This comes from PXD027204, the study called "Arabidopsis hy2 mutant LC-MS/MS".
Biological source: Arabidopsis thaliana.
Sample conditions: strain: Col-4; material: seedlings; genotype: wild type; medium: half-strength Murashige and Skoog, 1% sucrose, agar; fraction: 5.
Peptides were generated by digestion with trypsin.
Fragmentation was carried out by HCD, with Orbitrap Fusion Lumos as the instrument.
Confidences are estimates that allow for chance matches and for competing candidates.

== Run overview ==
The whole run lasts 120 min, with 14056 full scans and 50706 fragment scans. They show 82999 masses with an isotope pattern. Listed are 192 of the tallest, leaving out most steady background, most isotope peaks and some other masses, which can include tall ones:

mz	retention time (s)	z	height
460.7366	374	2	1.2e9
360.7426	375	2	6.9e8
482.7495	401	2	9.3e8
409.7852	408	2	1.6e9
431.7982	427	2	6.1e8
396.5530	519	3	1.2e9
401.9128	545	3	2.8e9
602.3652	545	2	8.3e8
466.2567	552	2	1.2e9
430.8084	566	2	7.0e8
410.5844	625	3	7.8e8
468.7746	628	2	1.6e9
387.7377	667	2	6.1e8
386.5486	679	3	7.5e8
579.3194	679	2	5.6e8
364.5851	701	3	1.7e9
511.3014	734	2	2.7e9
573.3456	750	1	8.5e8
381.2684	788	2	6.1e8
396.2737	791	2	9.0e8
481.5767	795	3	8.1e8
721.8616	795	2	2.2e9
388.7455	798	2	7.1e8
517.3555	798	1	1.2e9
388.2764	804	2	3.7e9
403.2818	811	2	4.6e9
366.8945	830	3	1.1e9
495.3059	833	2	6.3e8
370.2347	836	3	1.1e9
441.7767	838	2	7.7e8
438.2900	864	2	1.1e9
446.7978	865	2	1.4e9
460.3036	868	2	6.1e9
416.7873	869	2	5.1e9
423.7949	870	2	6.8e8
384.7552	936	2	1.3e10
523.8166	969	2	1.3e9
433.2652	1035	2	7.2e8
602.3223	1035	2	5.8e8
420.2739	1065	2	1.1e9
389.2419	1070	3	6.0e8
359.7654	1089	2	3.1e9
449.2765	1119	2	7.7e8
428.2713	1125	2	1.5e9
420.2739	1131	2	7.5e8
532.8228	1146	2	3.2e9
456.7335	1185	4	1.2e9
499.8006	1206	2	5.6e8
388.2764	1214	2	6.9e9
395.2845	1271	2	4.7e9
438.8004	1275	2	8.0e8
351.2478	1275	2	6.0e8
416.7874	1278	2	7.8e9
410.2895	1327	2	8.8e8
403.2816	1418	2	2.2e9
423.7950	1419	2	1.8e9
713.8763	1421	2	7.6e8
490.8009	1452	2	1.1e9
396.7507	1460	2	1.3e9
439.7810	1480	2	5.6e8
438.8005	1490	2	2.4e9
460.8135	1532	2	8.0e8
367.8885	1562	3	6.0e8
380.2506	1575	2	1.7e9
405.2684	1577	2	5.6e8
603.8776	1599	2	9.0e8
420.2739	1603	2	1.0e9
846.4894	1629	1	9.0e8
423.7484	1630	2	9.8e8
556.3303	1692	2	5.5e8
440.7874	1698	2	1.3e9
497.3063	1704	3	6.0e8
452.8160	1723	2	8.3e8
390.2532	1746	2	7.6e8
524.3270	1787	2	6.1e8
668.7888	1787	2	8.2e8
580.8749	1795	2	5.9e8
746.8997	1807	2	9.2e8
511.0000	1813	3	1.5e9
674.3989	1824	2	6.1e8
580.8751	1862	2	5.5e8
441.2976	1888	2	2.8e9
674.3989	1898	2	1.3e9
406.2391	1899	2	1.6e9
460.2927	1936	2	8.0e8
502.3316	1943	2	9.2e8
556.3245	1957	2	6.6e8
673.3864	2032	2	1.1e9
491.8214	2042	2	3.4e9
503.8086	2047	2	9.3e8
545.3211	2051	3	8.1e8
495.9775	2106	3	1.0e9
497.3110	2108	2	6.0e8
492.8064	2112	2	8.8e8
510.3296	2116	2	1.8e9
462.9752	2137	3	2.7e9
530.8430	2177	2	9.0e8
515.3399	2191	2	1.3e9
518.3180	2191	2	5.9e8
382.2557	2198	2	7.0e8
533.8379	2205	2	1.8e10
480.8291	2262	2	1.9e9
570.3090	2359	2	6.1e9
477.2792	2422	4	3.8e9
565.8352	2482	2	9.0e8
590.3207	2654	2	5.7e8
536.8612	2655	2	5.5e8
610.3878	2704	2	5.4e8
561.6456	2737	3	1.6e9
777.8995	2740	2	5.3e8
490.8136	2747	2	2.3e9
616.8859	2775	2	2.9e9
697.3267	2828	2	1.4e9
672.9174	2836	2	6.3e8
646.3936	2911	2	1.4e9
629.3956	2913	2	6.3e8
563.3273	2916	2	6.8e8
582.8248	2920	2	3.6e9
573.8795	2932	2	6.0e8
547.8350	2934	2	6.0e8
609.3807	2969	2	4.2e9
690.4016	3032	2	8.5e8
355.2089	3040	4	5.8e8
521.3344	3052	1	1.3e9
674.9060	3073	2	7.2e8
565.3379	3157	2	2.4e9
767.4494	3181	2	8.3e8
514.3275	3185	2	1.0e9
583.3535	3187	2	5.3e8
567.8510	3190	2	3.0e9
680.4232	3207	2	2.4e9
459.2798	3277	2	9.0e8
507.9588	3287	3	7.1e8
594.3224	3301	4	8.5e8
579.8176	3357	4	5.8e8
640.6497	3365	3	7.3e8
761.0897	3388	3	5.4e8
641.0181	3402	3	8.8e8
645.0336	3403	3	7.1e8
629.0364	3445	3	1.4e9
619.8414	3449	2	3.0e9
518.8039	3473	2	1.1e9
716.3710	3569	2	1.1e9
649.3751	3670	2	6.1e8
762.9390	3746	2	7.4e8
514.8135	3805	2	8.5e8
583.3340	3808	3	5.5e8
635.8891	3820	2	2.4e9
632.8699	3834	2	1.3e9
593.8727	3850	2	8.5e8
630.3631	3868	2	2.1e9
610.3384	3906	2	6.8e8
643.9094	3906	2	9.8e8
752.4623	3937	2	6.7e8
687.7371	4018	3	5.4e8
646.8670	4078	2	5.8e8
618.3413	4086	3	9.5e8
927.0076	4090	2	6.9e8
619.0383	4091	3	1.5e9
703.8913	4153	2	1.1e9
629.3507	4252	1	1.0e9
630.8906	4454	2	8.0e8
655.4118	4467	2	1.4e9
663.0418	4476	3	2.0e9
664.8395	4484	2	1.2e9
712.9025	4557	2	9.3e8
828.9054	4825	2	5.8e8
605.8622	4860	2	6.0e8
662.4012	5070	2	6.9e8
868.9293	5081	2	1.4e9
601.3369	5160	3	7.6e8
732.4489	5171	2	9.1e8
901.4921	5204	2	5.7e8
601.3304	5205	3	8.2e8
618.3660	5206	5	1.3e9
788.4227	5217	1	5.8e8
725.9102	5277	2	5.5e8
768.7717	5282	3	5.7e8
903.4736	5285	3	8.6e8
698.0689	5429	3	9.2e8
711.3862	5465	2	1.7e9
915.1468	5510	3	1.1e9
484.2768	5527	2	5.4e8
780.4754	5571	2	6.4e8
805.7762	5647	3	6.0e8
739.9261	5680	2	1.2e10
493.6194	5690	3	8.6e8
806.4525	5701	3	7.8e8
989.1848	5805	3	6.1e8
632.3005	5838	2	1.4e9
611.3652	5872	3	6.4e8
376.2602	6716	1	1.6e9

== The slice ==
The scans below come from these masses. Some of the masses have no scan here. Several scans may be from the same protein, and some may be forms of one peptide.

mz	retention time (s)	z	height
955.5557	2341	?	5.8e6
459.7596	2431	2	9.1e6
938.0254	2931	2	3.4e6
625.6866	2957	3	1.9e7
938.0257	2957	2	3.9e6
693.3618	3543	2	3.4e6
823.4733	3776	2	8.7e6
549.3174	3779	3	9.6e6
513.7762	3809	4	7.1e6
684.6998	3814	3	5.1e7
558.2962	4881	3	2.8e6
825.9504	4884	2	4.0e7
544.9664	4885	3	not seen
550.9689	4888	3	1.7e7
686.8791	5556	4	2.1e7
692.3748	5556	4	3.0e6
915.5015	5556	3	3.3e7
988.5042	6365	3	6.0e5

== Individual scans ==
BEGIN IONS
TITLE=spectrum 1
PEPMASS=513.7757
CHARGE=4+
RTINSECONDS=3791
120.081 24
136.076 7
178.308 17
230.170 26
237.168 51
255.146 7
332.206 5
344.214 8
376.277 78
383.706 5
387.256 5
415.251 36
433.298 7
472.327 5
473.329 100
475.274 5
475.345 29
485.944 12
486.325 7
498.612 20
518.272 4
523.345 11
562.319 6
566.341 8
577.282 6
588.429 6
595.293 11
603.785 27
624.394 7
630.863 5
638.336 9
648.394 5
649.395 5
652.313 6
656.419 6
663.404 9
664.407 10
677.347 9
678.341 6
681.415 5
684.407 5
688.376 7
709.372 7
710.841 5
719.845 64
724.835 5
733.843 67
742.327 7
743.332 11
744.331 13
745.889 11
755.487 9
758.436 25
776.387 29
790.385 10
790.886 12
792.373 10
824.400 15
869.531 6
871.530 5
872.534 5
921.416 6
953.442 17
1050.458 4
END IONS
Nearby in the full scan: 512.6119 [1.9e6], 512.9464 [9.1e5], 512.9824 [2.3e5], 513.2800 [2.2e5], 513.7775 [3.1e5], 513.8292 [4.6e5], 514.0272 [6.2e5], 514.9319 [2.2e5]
Assignments:
| m/z | ion |
|---|---|
| 120.081 | imm. F |
| 136.076 | imm. Y |
| 230.170 | intact tag |
| 237.168 | y2 2+ |
| 344.214 | b1 |
| 376.277 | y1 |
| 387.256 | a2 |
| 415.251 | b2 |
| 473.329 | y2 |
| 562.319 | b3 |
| 566.341 | y7 2+ |
| 603.785 | b8 2+ |
| 630.863 | y8 2+ |
| 652.313 | b9 2+ |
| 677.347 | b4 |
| 688.376 | y9 2+ |
| 724.835 | b10-H2O 2+ |
| 733.843 | b10 2+ |
| 745.889 | y10 2+ |
| 790.385 | b11 2+ |
| 790.886 | b11 2+ 13C |
| 792.373 | b5 |
| 921.416 | b6 |
| 1050.458 | b7 |
Top candidate: (tmt)-NAFDDEERPYLPK(tmt)
Confidence in the match: 99%
Protein: Asparagine synthetase [glutamine-hydrolyzing] 2 (ASN2, Q9LV77)
Likely co-fragmented peptide: (tmt)-YDSM(ox)LGTFK(tmt) (3+), giving y2 523.345, b3 595.293, y3 624.394, y4 681.415, b4 742.327

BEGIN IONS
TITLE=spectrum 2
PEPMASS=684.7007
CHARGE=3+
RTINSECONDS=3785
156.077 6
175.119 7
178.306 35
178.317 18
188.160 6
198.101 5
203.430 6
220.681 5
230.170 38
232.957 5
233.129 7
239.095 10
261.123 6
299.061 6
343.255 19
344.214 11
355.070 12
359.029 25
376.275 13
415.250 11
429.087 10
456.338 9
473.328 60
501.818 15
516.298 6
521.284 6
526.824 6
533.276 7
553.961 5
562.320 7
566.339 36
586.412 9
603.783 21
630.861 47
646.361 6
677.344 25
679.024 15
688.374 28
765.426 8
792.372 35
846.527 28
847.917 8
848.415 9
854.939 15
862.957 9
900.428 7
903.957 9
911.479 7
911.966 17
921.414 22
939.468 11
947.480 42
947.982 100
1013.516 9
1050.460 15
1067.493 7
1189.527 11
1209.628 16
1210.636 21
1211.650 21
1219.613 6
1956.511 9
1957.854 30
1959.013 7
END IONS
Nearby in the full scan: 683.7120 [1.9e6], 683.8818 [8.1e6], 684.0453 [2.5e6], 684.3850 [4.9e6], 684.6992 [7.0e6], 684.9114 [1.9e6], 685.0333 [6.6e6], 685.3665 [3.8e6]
The same neutral mass as scan 1, in a different charge state and at about the same time. Recurring here: that scan's b6, b7, b8 2+, y1, y2, y7 2+, y8 2+ and y9 2+.
Assignments:
| m/z | ion |
|---|---|
| 230.170 | intact tag |
| 233.129 | internal PY-CO |
| 261.123 | internal PY |
| 344.214 | b1 |
| 376.275 | y1 |
| 415.250 | b2 |
| 473.328 | y2 |
| 501.818 | y6 2+ |
| 562.320 | b3 |
| 566.339 | y7 2+ |
| 586.412 | y3 |
| 603.783 | b8 2+ |
| 630.861 | y8 2+ |
| 677.344 | b4 |
| 679.024 | p-NH3 3+ |
| 688.374 | y9 2+ |
| 792.372 | b5 |
| 846.527 | y5 |
| 854.939 | y12 2+ |
| 921.414 | b6 |
| 1050.460 | b7 |
| 1189.527 | b8-NH3 |
Top candidate: (tmt)-NAFDDEERPYLPK(tmt)
Confidence in the match: 99%
Protein: Asparagine synthetase [glutamine-hydrolyzing] 2 (ASN2, Q9LV77)

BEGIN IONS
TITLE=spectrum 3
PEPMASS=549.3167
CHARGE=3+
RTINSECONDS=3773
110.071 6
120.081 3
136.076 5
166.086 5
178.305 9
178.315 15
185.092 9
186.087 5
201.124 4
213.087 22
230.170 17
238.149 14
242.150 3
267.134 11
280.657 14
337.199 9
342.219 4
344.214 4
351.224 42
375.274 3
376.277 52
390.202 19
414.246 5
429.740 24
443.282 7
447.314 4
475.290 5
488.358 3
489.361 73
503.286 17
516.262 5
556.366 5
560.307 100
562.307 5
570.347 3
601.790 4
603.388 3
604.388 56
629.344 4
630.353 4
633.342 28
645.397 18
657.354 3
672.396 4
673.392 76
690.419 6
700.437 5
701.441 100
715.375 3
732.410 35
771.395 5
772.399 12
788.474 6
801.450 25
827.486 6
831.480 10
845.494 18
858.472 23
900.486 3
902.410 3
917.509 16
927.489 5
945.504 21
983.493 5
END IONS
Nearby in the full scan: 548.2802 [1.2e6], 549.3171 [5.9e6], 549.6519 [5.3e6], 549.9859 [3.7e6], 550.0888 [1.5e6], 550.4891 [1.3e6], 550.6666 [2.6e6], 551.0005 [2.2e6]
Assignments:
| m/z | ion |
|---|---|
| 185.092 | internal SP |
| 186.087 | internal QG |
| 213.087 | internal PD |
| 230.170 | intact tag |
| 242.150 | internal LQ |
| 342.219 | y4-H2O 2+ |
| 351.224 | y4 2+ |
| 376.277 | y1 |
| 390.202 | b1 |
| 414.246 | y6-H2O 2+ |
| 475.290 | a2 |
| 489.361 | y2 |
| 503.286 | b2 |
| 560.307 | b3 |
| 604.388 | y3 |
| 645.397 | a4 |
| 673.392 | b4 |
| 701.441 | y4 |
| 788.474 | y5 |
| 801.450 | b5 |
| 827.486 | y6-H2O |
| 845.494 | y6 |
| 858.472 | b6 |
| 917.509 | a7 |
| 927.489 | b7-H2O |
| 945.504 | b7 |
Top candidate: (tmt)-C(cam)IGLQGSPDLK(tmt)
Confidence in the match: 99%
Protein: Asparagine synthetase [glutamine-hydrolyzing] 2 (ASN2, Q9LV77)

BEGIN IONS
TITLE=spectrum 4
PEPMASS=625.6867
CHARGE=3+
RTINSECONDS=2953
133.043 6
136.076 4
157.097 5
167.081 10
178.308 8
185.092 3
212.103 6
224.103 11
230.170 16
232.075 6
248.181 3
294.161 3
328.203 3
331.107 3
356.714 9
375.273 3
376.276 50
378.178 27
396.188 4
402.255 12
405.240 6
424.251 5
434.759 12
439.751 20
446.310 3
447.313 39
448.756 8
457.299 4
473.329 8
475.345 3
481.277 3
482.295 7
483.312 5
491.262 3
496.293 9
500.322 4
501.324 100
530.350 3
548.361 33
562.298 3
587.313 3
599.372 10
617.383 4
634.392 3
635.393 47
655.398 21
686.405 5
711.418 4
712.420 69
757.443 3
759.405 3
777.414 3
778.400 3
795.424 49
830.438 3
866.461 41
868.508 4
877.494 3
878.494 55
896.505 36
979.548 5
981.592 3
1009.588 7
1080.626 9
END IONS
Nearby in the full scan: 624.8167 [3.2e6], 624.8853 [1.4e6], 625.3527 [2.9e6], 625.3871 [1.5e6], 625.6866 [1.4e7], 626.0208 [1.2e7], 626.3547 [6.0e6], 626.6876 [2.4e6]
Assignments:
| m/z | ion |
|---|---|
| 133.043 | imm. C(cam) |
| 157.097 | internal PS-CO |
| 167.081 | internal PS-H2O |
| 185.092 | internal PS |
| 212.103 | internal PGG |
| 230.170 | intact tag |
| 232.075 | internal AC(cam) |
| 376.276 | y1 |
| 396.188 | internal PGGPS |
| 402.255 | b2 |
| 447.313 | y2 |
| 473.329 | a3 |
| 483.312 | b3-H2O |
| 501.324 | b3 |
| 530.350 | y3-H2O |
| 548.361 | y3 |
| 617.383 | y4-H2O |
| 635.393 | y4 |
| 655.398 | b5 |
| 712.420 | b6 |
| 777.414 | y5-H2O |
| 778.400 | y5-NH3 |
| 795.424 | y5 |
| 866.461 | y6 |
| 868.508 | a8 |
| 878.494 | b8-H2O |
| 896.505 | b8 |
| 979.548 | y7 |
| 981.592 | a9 |
| 1009.588 | b9 |
| 1080.626 | b10 |
Top candidate: (tmt)-ATVPGGPSIAC(cam)STAK(tmt)
Confidence in the match: 99%
Protein: Asparagine synthetase [glutamine-hydrolyzing] 2 (ASN2, Q9LV77)

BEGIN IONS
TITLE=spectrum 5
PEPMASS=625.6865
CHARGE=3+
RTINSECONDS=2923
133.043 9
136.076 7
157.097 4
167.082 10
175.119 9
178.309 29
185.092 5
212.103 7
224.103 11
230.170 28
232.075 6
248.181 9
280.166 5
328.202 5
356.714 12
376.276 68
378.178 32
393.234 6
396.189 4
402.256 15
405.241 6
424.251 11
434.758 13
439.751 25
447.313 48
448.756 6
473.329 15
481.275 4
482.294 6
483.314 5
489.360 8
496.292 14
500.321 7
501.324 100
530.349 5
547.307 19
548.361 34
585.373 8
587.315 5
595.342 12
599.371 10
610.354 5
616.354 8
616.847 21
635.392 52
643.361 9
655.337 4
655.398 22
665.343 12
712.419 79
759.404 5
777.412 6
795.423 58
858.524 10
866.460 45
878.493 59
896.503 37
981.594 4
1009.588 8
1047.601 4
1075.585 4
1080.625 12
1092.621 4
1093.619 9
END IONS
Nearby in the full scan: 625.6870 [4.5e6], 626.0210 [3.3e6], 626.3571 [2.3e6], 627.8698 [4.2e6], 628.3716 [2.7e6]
The same precursor as scan 4. Recurring here: that scan's b9, b10, y1, y2, y3, y4, y5 and y6.
Assignments:
| m/z | ion |
|---|---|
| 133.043 | imm. C(cam) |
| 157.097 | internal PS-CO |
| 167.082 | internal PS-H2O |
| 185.092 | internal PS |
| 212.103 | internal PGG |
| 230.170 | intact tag |
| 232.075 | internal AC(cam) |
| 376.276 | y1 |
| 396.189 | internal PGGPS |
| 402.256 | b2 |
| 447.313 | y2 |
| 473.329 | a3 |
| 481.275 | y7-H2O 2+ |
| 483.314 | b3-H2O |
| 501.324 | b3 |
| 530.349 | y3-H2O |
| 548.361 | y3 |
| 635.392 | y4 |
| 655.398 | b5 |
| 712.419 | b6 |
| 777.412 | y5-H2O |
| 795.423 | y5 |
| 866.460 | y6 |
| 878.493 | b8-H2O |
| 896.503 | b8 |
| 981.594 | a9 |
| 1009.588 | b9 |
| 1080.625 | b10 |
Top candidate: (tmt)-ATVPGGPSIAC(cam)STAK(tmt)
Confidence in the match: 99%
Protein: Asparagine synthetase [glutamine-hydrolyzing] 2 (ASN2, Q9LV77)

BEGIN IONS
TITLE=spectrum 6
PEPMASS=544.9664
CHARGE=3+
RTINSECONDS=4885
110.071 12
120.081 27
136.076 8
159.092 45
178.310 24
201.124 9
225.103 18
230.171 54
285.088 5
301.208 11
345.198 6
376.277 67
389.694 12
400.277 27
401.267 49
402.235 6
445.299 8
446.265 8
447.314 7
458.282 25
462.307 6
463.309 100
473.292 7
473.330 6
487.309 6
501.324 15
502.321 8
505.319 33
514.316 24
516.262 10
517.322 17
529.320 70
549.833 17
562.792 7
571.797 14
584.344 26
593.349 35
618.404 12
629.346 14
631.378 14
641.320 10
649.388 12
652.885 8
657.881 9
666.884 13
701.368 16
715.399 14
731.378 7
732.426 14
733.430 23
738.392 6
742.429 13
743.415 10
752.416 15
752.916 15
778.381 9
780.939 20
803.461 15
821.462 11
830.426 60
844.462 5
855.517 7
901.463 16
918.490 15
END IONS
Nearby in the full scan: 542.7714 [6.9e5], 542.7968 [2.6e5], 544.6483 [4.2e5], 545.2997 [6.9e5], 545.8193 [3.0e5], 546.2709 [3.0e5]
Assignments:
| m/z | ion |
|---|---|
| 159.092 | imm. W |
| 230.171 | intact tag |
| 301.208 | b1 |
| 376.277 | y1 |
| 400.277 | b2 |
| 402.235 | y5 2+ |
| 445.299 | y2-H2O |
| 463.309 | y2 |
| 501.324 | a3 |
| 529.320 | b3 |
| 631.378 | y3-H2O |
| 649.388 | y3 |
| 715.399 | b4 |
| 732.426 | y4 |
| 803.461 | y5 |
| 830.426 | b5 |
| 901.463 | b6 |
| 918.490 | y6 |
Top candidate: (tmt)-AVEWDAT(-h2o)WSK(tmt)
Confidence in the match: 90%
Protein: Asparagine synthetase [glutamine-hydrolyzing] 2 (ASN2, Q9LV77)

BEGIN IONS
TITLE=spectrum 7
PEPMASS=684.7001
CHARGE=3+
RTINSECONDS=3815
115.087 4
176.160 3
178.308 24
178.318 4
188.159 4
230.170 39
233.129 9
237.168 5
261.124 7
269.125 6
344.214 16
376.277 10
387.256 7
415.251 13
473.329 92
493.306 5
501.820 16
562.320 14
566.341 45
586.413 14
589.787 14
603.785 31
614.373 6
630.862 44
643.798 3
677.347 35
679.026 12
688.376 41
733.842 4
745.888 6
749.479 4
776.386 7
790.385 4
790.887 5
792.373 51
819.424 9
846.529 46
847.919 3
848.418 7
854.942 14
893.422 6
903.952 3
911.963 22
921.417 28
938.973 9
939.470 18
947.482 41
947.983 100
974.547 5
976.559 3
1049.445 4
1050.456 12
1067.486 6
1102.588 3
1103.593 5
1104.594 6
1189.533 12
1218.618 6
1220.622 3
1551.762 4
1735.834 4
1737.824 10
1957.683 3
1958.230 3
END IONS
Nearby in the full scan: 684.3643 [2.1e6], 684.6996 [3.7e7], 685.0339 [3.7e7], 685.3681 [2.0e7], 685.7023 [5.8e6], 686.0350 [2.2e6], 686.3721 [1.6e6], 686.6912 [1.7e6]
Same precursor as scan 2. The peaks in common include scan 2's y2, y3, y5, y6 2+, y7 2+, y8 2+, y9 2+ and y12 2+.
Assignments:
| m/z | ion |
|---|---|
| 230.170 | intact tag |
| 233.129 | internal PY-CO |
| 237.168 | y2 2+ |
| 261.124 | internal PY |
| 344.214 | b1 |
| 376.277 | y1 |
| 387.256 | a2 |
| 415.251 | b2 |
| 473.329 | y2 |
| 493.306 | y6-NH3 2+ |
| 501.820 | y6 2+ |
| 562.320 | b3 |
| 566.341 | y7 2+ |
| 586.413 | y3 |
| 603.785 | b8 2+ |
| 630.862 | y8 2+ |
| 643.798 | b9-NH3 2+ |
| 677.347 | b4 |
| 679.026 | p-NH3 3+ |
| 688.376 | y9 2+ |
| 733.842 | b10 2+ |
| 745.888 | y10 2+ |
| 749.479 | y4 |
| 790.385 | b11 2+ |
| 790.887 | b11 2+ 13C |
| 792.373 | b5 |
| 819.424 | y11 2+ |
| 846.529 | y5 |
| 854.942 | y12 2+ |
| 893.422 | a6 |
| 921.417 | b6 |
| 1050.456 | b7 |
| 1189.533 | b8-NH3 |
Top candidate: (tmt)-NAFDDEERPYLPK(tmt)
Confidence in the match: 99%
Protein: Asparagine synthetase [glutamine-hydrolyzing] 2 (ASN2, Q9LV77)

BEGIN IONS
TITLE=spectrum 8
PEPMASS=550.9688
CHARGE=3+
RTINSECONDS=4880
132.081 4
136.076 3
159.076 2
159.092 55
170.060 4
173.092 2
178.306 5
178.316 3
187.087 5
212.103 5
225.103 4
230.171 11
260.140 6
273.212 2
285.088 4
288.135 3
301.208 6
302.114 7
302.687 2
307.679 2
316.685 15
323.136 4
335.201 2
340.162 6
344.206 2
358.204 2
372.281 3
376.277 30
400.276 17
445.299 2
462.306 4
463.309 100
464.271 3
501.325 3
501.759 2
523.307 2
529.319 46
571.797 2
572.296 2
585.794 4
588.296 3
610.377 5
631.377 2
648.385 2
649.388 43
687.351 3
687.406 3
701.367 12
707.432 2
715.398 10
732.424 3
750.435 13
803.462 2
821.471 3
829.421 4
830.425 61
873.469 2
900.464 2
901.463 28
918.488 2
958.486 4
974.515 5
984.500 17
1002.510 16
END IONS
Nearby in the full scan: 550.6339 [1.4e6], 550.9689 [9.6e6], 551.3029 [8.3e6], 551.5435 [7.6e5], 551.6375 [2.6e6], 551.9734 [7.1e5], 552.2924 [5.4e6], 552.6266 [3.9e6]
Relative to scan 6, the neutral mass is about 18.01 Da heavier. The peaks in common include that scan's b2, b3, b4, b5, b6, y1, y2 and y3. Shifted by that mass: that scan's y4 to 750.435, y5 to 821.471.
Assignments:
| m/z | ion |
|---|---|
| 159.092 | imm. W |
| 173.092 | internal AT |
| 230.171 | intact tag |
| 260.140 | internal TW-CO |
| 273.212 | a1 |
| 288.135 | internal TW |
| 301.208 | b1 |
| 302.114 | internal WD |
| 316.685 | y3-NH3 2+ |
| 372.281 | a2 |
| 376.277 | y1 |
| 400.276 | b2 |
| 445.299 | y2-H2O |
| 463.309 | y2 |
| 501.325 | a3 |
| 529.319 | b3 |
| 631.377 | y3-H2O |
| 649.388 | y3 |
| 687.406 | a4 |
| 715.398 | b4 |
| 732.424 | y4-H2O |
| 750.435 | y4 |
| 803.462 | y5-H2O |
| 821.471 | y5 |
| 830.425 | b5 |
| 873.469 | a6 |
| 901.463 | b6 |
| 918.488 | y6-H2O |
| 974.515 | a7 |
| 984.500 | b7-H2O |
| 1002.510 | b7 |
Top candidate: (tmt)-AVEWDATWSK(tmt)
Confidence in the match: 99%
Protein: Asparagine synthetase [glutamine-hydrolyzing] 2 (ASN2, Q9LV77)

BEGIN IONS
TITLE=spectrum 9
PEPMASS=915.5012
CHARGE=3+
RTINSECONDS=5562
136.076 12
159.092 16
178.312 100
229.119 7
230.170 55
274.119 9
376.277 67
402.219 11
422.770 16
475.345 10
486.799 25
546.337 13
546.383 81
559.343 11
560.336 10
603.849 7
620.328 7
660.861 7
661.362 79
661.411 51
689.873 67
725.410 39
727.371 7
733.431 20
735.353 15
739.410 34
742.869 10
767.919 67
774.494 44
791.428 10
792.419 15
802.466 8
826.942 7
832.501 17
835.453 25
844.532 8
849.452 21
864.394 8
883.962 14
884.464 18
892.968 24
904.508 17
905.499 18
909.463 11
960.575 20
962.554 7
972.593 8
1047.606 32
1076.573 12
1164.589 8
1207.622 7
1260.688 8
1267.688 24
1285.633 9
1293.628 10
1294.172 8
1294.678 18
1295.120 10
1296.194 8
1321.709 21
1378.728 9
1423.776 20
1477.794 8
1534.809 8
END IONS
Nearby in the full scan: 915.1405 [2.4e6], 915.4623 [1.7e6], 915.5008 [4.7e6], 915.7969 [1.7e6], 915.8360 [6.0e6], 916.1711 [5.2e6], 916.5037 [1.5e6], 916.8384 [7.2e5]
Assignments:
| m/z | ion |
|---|---|
| 136.076 | imm. Y |
| 159.092 | imm. W |
| 229.119 | internal ID |
| 230.170 | intact tag |
| 274.119 | internal SW |
| 376.277 | y1 |
| 422.770 | b3 2+ |
| 486.799 | b4 2+ |
| 546.383 | y3 |
| 560.336 | b5 2+ |
| 603.849 | b6 2+ |
| 661.362 | b7 2+ |
| 661.411 | y4 |
| 689.873 | b8 2+ |
| 739.410 | b9 2+ |
| 767.919 | b10 2+ |
| 774.494 | y5 |
| 844.532 | b3 |
| 849.452 | b11 2+ |
| 883.962 | b12-H2O 2+ |
| 884.464 | b12-H2O 2+ 13C |
| 892.968 | b12 2+ |
| 960.575 | y6 |
| 972.593 | b4 |
| 1047.606 | y7 |
| 1267.688 | y9 |
| 1321.709 | b7 |
| 1378.728 | b8 |
| 1423.776 | y11 |
| 1477.794 | b9 |
Top candidate: (tmt)-QK(tmt)EQFSDGVGYSWIDGLK(tmt)
Confidence in the match: 99%
Protein: Asparagine synthetase [glutamine-hydrolyzing] 2 (ASN2, Q9LV77) (or a close relative)
Likely co-fragmented peptide: (tmt)-VNYANISTNNYALDEVEEVK(tmt) (3+), giving y2 475.345, y4 733.431, b5 791.428, y5 832.501, b6 904.508, y7 1076.573, y9 1260.688

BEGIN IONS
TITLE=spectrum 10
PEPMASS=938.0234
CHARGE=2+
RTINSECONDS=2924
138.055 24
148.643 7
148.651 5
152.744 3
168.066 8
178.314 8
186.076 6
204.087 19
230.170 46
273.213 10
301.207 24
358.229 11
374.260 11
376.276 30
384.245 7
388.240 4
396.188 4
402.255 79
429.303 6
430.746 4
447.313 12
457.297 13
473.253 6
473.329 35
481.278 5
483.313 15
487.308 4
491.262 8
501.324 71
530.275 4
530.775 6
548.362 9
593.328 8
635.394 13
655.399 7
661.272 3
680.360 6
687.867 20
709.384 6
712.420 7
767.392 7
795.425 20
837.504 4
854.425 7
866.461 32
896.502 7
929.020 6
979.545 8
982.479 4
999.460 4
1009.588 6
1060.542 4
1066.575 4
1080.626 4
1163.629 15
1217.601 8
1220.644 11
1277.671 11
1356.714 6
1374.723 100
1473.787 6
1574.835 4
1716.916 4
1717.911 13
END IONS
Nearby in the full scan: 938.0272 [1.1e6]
The same neutral mass as scan 5, in a different charge state and at about the same time. The peaks in common include that scan's b9, b10, y1, y2, y3, y4, y5 and y6.
Assignments:
| m/z | ion |
|---|---|
| 230.170 | intact tag |
| 273.213 | a1 |
| 301.207 | b1 |
| 374.260 | a2 |
| 376.276 | y1 |
| 384.245 | b2-H2O |
| 396.188 | internal PGGPS |
| 402.255 | b2 |
| 429.303 | y2-H2O |
| 447.313 | y2 |
| 473.329 | a3 |
| 483.313 | b3-H2O |
| 501.324 | b3 |
| 548.362 | y3 |
| 635.394 | y4 |
| 655.399 | b5 |
| 687.867 | y12 2+ |
| 712.420 | b6 |
| 795.425 | y5 |
| 866.461 | y6 |
| 896.502 | b8 |
| 929.020 | p-H2O 2+ |
| 979.545 | y7 |
| 1009.588 | b9 |
| 1066.575 | y8 |
| 1080.626 | b10 |
| 1163.629 | y9 |
| 1220.644 | y10 |
| 1277.671 | y11 |
| 1356.714 | y12-H2O |
| 1374.723 | y12 |
| 1473.787 | y13 |
| 1574.835 | y14 |
Top candidate: (tmt)-ATVPGGPSIAC(cam)STAK(tmt)
Confidence in the match: 99%
Protein: Asparagine synthetase [glutamine-hydrolyzing] 2 (ASN2, Q9LV77)

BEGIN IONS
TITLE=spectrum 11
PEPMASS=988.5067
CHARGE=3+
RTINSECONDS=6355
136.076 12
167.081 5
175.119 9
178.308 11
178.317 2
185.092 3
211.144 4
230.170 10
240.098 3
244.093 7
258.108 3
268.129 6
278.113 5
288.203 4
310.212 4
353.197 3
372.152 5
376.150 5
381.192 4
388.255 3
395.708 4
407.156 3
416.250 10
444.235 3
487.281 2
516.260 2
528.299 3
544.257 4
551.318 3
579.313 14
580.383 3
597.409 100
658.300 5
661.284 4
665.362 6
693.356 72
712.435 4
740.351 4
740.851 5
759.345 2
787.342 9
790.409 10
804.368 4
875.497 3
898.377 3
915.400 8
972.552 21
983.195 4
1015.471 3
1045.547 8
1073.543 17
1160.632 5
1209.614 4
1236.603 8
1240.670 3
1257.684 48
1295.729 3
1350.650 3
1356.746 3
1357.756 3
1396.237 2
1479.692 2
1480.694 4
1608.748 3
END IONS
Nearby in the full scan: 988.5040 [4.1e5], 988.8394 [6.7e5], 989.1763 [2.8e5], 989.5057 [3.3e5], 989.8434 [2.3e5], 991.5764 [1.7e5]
Assignments:
| m/z | ion |
|---|---|
| 136.076 | imm. Y |
| 167.081 | internal PS-H2O |
| 175.119 | y1 |
| 185.092 | internal PS |
| 211.144 | internal PL |
| 230.170 | intact tag |
| 240.098 | internal EQ-H2O |
| 244.093 | internal NE |
| 258.108 | internal EQ |
| 278.113 | internal YN |
| 288.203 | y2 |
| 310.212 | internal PLV |
| 372.152 | internal NEQ |
| 376.150 | internal PYD |
| 381.192 | internal PPW |
| 388.255 | a1 |
| 407.156 | internal YNE |
| 416.250 | b1 |
| 528.299 | y9-H2O 2+ |
| 544.257 | internal PPWY |
| 551.318 | a2 |
| 579.313 | b2 |
| 580.383 | y5-NH3 |
| 597.409 | y5 |
| 658.300 | internal PPWYN |
| 661.284 | internal PSTPYD |
| 665.362 | a3 |
| 693.356 | b3 |
| 712.435 | y6 |
| 787.342 | internal PPWYNE |
| 790.409 | b4 |
| 875.497 | y7 |
| 972.552 | y8 |
| 1045.547 | a6 |
| 1073.543 | b6 |
| 1160.632 | y10 |
| 1236.603 | b7 |
| 1257.684 | y11 |
| 1350.650 | b8 |
| 1356.746 | y12 |
| 1357.756 | y12 13C |
| 1479.692 | b9 |
| 1480.694 | b9 13C |
Top candidate: (tmt)-WYNPPWYNEQVPSTPYDPLVLR
Confidence in the match: 99%
Protein: Asparagine synthetase [glutamine-hydrolyzing] 2 (ASN2, Q9LV77)

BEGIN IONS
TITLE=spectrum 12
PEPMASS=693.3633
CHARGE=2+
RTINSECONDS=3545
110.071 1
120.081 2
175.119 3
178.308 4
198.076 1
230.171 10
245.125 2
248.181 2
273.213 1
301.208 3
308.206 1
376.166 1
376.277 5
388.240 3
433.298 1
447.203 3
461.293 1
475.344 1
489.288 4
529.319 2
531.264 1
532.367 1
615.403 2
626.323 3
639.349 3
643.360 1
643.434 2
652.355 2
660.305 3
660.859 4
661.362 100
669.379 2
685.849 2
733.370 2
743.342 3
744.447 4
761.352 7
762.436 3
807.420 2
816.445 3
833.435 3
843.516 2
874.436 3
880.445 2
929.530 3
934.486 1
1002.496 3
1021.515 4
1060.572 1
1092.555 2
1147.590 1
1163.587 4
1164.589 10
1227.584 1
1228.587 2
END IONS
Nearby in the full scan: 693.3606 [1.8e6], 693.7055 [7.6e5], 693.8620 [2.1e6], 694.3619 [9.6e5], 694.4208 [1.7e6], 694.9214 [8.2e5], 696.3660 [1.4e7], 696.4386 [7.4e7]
Assignments:
| m/z | ion |
|---|---|
| 120.081 | imm. F |
| 175.119 | y1 |
| 230.171 | intact tag |
| 245.125 | y2-NH3 |
| 273.213 | a1 |
| 301.208 | b1 |
| 376.166 | y3-NH3 |
| 388.240 | b2 |
| 461.293 | a3 |
| 489.288 | b3 |
| 661.362 | p-CH4SO 2+ |
| 669.379 | b5-CH4SO |
| 733.370 | b5 |
| 816.445 | b6-CH4SO |
| 833.435 | y7-CH4SO |
| 880.445 | b6 |
| 929.530 | b7-CH4SO |
| 934.486 | y8-CH4SO |
| 1021.515 | y9-CH4SO |
| 1060.572 | b8-CH4SO |
Top candidate: (tmt)-ASTPM(ox)FLMSR
Confidence in the match: 90%
Protein: Asparagine synthetase [glutamine-hydrolyzing] 2 (ASN2, Q9LV77) (or a close relative)

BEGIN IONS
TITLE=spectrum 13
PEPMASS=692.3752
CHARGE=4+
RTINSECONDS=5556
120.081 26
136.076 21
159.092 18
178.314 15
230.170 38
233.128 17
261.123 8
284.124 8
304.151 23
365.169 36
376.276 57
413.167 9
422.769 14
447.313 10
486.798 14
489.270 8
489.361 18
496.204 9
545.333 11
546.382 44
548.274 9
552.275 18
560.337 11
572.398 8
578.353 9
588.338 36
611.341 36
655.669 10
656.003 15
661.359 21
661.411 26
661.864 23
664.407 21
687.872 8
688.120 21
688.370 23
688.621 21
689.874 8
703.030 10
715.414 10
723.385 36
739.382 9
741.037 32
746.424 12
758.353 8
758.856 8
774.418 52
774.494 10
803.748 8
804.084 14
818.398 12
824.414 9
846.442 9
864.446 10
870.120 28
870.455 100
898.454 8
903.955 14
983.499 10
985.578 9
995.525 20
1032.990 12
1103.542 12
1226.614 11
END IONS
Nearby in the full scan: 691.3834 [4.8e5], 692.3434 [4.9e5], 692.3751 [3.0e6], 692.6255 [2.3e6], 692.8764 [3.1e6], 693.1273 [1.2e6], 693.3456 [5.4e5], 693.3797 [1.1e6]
Assignments: -
Top candidate: unidentified

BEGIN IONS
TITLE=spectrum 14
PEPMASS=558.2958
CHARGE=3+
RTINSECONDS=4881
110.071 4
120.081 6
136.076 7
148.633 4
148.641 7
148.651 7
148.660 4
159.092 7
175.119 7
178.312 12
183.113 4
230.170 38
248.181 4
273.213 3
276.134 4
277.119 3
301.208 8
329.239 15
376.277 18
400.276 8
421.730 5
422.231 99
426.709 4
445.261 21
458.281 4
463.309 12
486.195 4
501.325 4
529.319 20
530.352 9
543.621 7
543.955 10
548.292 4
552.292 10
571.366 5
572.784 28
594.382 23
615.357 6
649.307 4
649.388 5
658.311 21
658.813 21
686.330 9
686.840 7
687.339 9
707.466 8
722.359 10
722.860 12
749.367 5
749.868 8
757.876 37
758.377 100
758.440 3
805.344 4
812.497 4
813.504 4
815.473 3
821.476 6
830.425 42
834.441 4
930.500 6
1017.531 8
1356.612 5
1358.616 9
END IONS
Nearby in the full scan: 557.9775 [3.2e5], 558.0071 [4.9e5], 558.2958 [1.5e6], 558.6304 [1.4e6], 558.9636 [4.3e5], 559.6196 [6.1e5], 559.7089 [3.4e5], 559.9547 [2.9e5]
Against scan 8, the neutral mass is about 21.98 Da heavier. The peaks in common include that scan's b1, b2, b3, y1, y2, y3 and y5.
Assignments:
| m/z | ion |
|---|---|
| 159.092 | imm. W |
| 230.170 | intact tag |
| 273.213 | a1 |
| 301.208 | b1 |
| 376.277 | y1 |
| 400.276 | b2 |
| 463.309 | y2 |
| 501.325 | a3 |
| 529.319 | b3 |
| 552.292 | p-H2O 3+ |
| 572.784 | y7 2+ |
| 649.388 | y3 |
| 686.840 | y9 2+ |
| 687.339 | y9 2+ 13C |
| 821.476 | y5 |
Top candidate: (tmt)-AVEWDATWSK(tmt) plus a sodium ion in place of a proton (+21.982 Da), site not determined
Confidence in the match: 90%
Protein: Asparagine synthetase [glutamine-hydrolyzing] 2 (ASN2, Q9LV77)

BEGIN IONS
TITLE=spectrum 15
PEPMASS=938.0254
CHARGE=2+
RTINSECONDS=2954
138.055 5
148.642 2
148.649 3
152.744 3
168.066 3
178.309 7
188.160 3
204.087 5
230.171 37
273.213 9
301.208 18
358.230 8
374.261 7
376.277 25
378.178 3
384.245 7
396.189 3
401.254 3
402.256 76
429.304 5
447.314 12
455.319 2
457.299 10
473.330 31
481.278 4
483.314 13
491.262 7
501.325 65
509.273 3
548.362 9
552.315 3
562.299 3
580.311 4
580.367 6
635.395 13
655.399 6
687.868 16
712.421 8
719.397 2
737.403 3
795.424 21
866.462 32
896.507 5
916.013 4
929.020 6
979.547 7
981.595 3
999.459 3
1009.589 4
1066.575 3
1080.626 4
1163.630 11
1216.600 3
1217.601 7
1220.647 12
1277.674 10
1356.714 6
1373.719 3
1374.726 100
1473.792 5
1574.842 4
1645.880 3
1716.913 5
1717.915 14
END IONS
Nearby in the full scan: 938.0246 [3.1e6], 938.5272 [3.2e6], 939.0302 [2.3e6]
Same neutral mass as scan 5, in a different charge state. Recurring here: that scan's b9, b10, y1, y2, y3, y4, y5 and y6.
Assignments:
| m/z | ion |
|---|---|
| 230.171 | intact tag |
| 273.213 | a1 |
| 301.208 | b1 |
| 374.261 | a2 |
| 376.277 | y1 |
| 384.245 | b2-H2O |
| 396.189 | internal PGGPS |
| 402.256 | b2 |
| 429.304 | y2-H2O |
| 447.314 | y2 |
| 473.330 | a3 |
| 483.314 | b3-H2O |
| 501.325 | b3 |
| 509.273 | internal PGGPSI |
| 548.362 | y3 |
| 580.367 | b4-H2O |
| 635.395 | y4 |
| 655.399 | b5 |
| 687.868 | y12 2+ |
| 712.421 | b6 |
| 737.403 | y13 2+ |
| 795.424 | y5 |
| 866.462 | y6 |
| 896.507 | b8 |
| 929.020 | p-H2O 2+ |
| 979.547 | y7 |
| 981.595 | a9 |
| 1009.589 | b9 |
| 1066.575 | y8 |
| 1080.626 | b10 |
| 1163.630 | y9 |
| 1220.647 | y10 |
| 1277.674 | y11 |
| 1356.714 | y12-H2O |
| 1374.726 | y12 |
| 1473.792 | y13 |
| 1574.842 | y14 |
Top candidate: (tmt)-ATVPGGPSIAC(cam)STAK(tmt)
Confidence in the match: 99%
Protein: Asparagine synthetase [glutamine-hydrolyzing] 2 (ASN2, Q9LV77)

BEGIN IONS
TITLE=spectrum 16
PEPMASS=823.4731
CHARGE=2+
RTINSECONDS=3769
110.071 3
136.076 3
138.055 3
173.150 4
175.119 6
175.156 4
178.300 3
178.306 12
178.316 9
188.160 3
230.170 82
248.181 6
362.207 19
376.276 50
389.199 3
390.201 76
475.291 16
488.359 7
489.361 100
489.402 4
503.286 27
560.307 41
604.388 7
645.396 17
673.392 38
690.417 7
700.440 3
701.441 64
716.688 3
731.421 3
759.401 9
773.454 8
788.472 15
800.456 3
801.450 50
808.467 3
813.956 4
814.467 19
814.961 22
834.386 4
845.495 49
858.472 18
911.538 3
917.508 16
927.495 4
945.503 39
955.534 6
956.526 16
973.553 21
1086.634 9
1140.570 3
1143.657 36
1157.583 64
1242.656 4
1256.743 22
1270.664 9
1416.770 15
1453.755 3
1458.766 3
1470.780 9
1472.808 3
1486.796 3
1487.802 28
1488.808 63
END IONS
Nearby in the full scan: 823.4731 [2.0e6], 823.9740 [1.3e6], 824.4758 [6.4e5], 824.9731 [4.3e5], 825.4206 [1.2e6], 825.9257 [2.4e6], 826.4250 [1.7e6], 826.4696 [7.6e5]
The same neutral mass as scan 3, in a different charge state and at about the same time. Shared peaks include scan 3's b6, b7, y1, y2, y3, y4, y5 and y6.
Assignments:
| m/z | ion |
|---|---|
| 230.170 | intact tag |
| 362.207 | a1 |
| 376.276 | y1 |
| 390.201 | b1 |
| 475.291 | a2 |
| 489.361 | y2 |
| 503.286 | b2 |
| 560.307 | b3 |
| 604.388 | y3 |
| 645.396 | a4 |
| 673.392 | b4 |
| 701.441 | y4 |
| 773.454 | a5 |
| 788.472 | y5 |
| 801.450 | b5 |
| 814.467 | p-H2O 2+ |
| 814.961 | p-NH3 2+ |
| 845.495 | y6 |
| 858.472 | b6 |
| 917.508 | a7 |
| 927.495 | b7-H2O |
| 945.503 | b7 |
| 955.534 | y7-H2O |
| 956.526 | y7-NH3 |
| 973.553 | y7 |
| 1086.634 | y8 |
| 1143.657 | y9 |
| 1157.583 | b9 |
| 1256.743 | y10 |
| 1270.664 | b10 |
Top candidate: (tmt)-C(cam)IGLQGSPDLK(tmt)
Confidence in the match: 99%
Protein: Asparagine synthetase [glutamine-hydrolyzing] 2 (ASN2, Q9LV77)

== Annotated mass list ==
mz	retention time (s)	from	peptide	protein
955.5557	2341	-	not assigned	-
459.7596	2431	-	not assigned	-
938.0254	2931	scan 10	(tmt)-ATVPGGPSIAC(cam)STAK(tmt)	ASN2
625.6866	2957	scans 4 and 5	(tmt)-ATVPGGPSIAC(cam)STAK(tmt)	ASN2
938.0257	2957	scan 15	(tmt)-ATVPGGPSIAC(cam)STAK(tmt)	ASN2
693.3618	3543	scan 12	(tmt)-ASTPM(ox)FLMSR	ASN2 (or a close relative)
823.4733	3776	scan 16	(tmt)-C(cam)IGLQGSPDLK(tmt)	ASN2
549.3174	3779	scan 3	(tmt)-C(cam)IGLQGSPDLK(tmt)	ASN2
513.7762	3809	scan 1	(tmt)-NAFDDEERPYLPK(tmt)	ASN2
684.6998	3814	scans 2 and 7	(tmt)-NAFDDEERPYLPK(tmt)	ASN2
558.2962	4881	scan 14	(tmt)-AVEWDATWSK(tmt) and a sodium ion in place of a proton (+21.982 Da), position not fixed by the fragments	ASN2
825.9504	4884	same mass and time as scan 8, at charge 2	(tmt)-AVEWDATWSK(tmt)	ASN2
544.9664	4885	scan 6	(tmt)-AVEWDAT(-h2o)WSK(tmt)	ASN2
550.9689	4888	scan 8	(tmt)-AVEWDATWSK(tmt)	ASN2
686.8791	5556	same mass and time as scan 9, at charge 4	(tmt)-QK(tmt)EQFSDGVGYSWIDGLK(tmt)	ASN2 (or a close relative)
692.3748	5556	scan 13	not assigned	-
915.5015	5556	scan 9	(tmt)-QK(tmt)EQFSDGVGYSWIDGLK(tmt)	ASN2 (or a close relative)
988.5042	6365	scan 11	(tmt)-WYNPPWYNEQVPSTPYDPLVLR	ASN2

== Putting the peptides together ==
- Scans 1, 2, 3, 4, 5, 6, 7, 8, 9, 10, 11, 12, 14, 15 and 16: 7 peptides of Asparagine synthetase [glutamine-hydrolyzing] 2 (ASN2, Q9LV77). These scans cover residues 190-211, 266-276, 320-329, 431-443, 449-466 and 513-537 of its 578 residues. 2 of the peptides could also come from a close relative.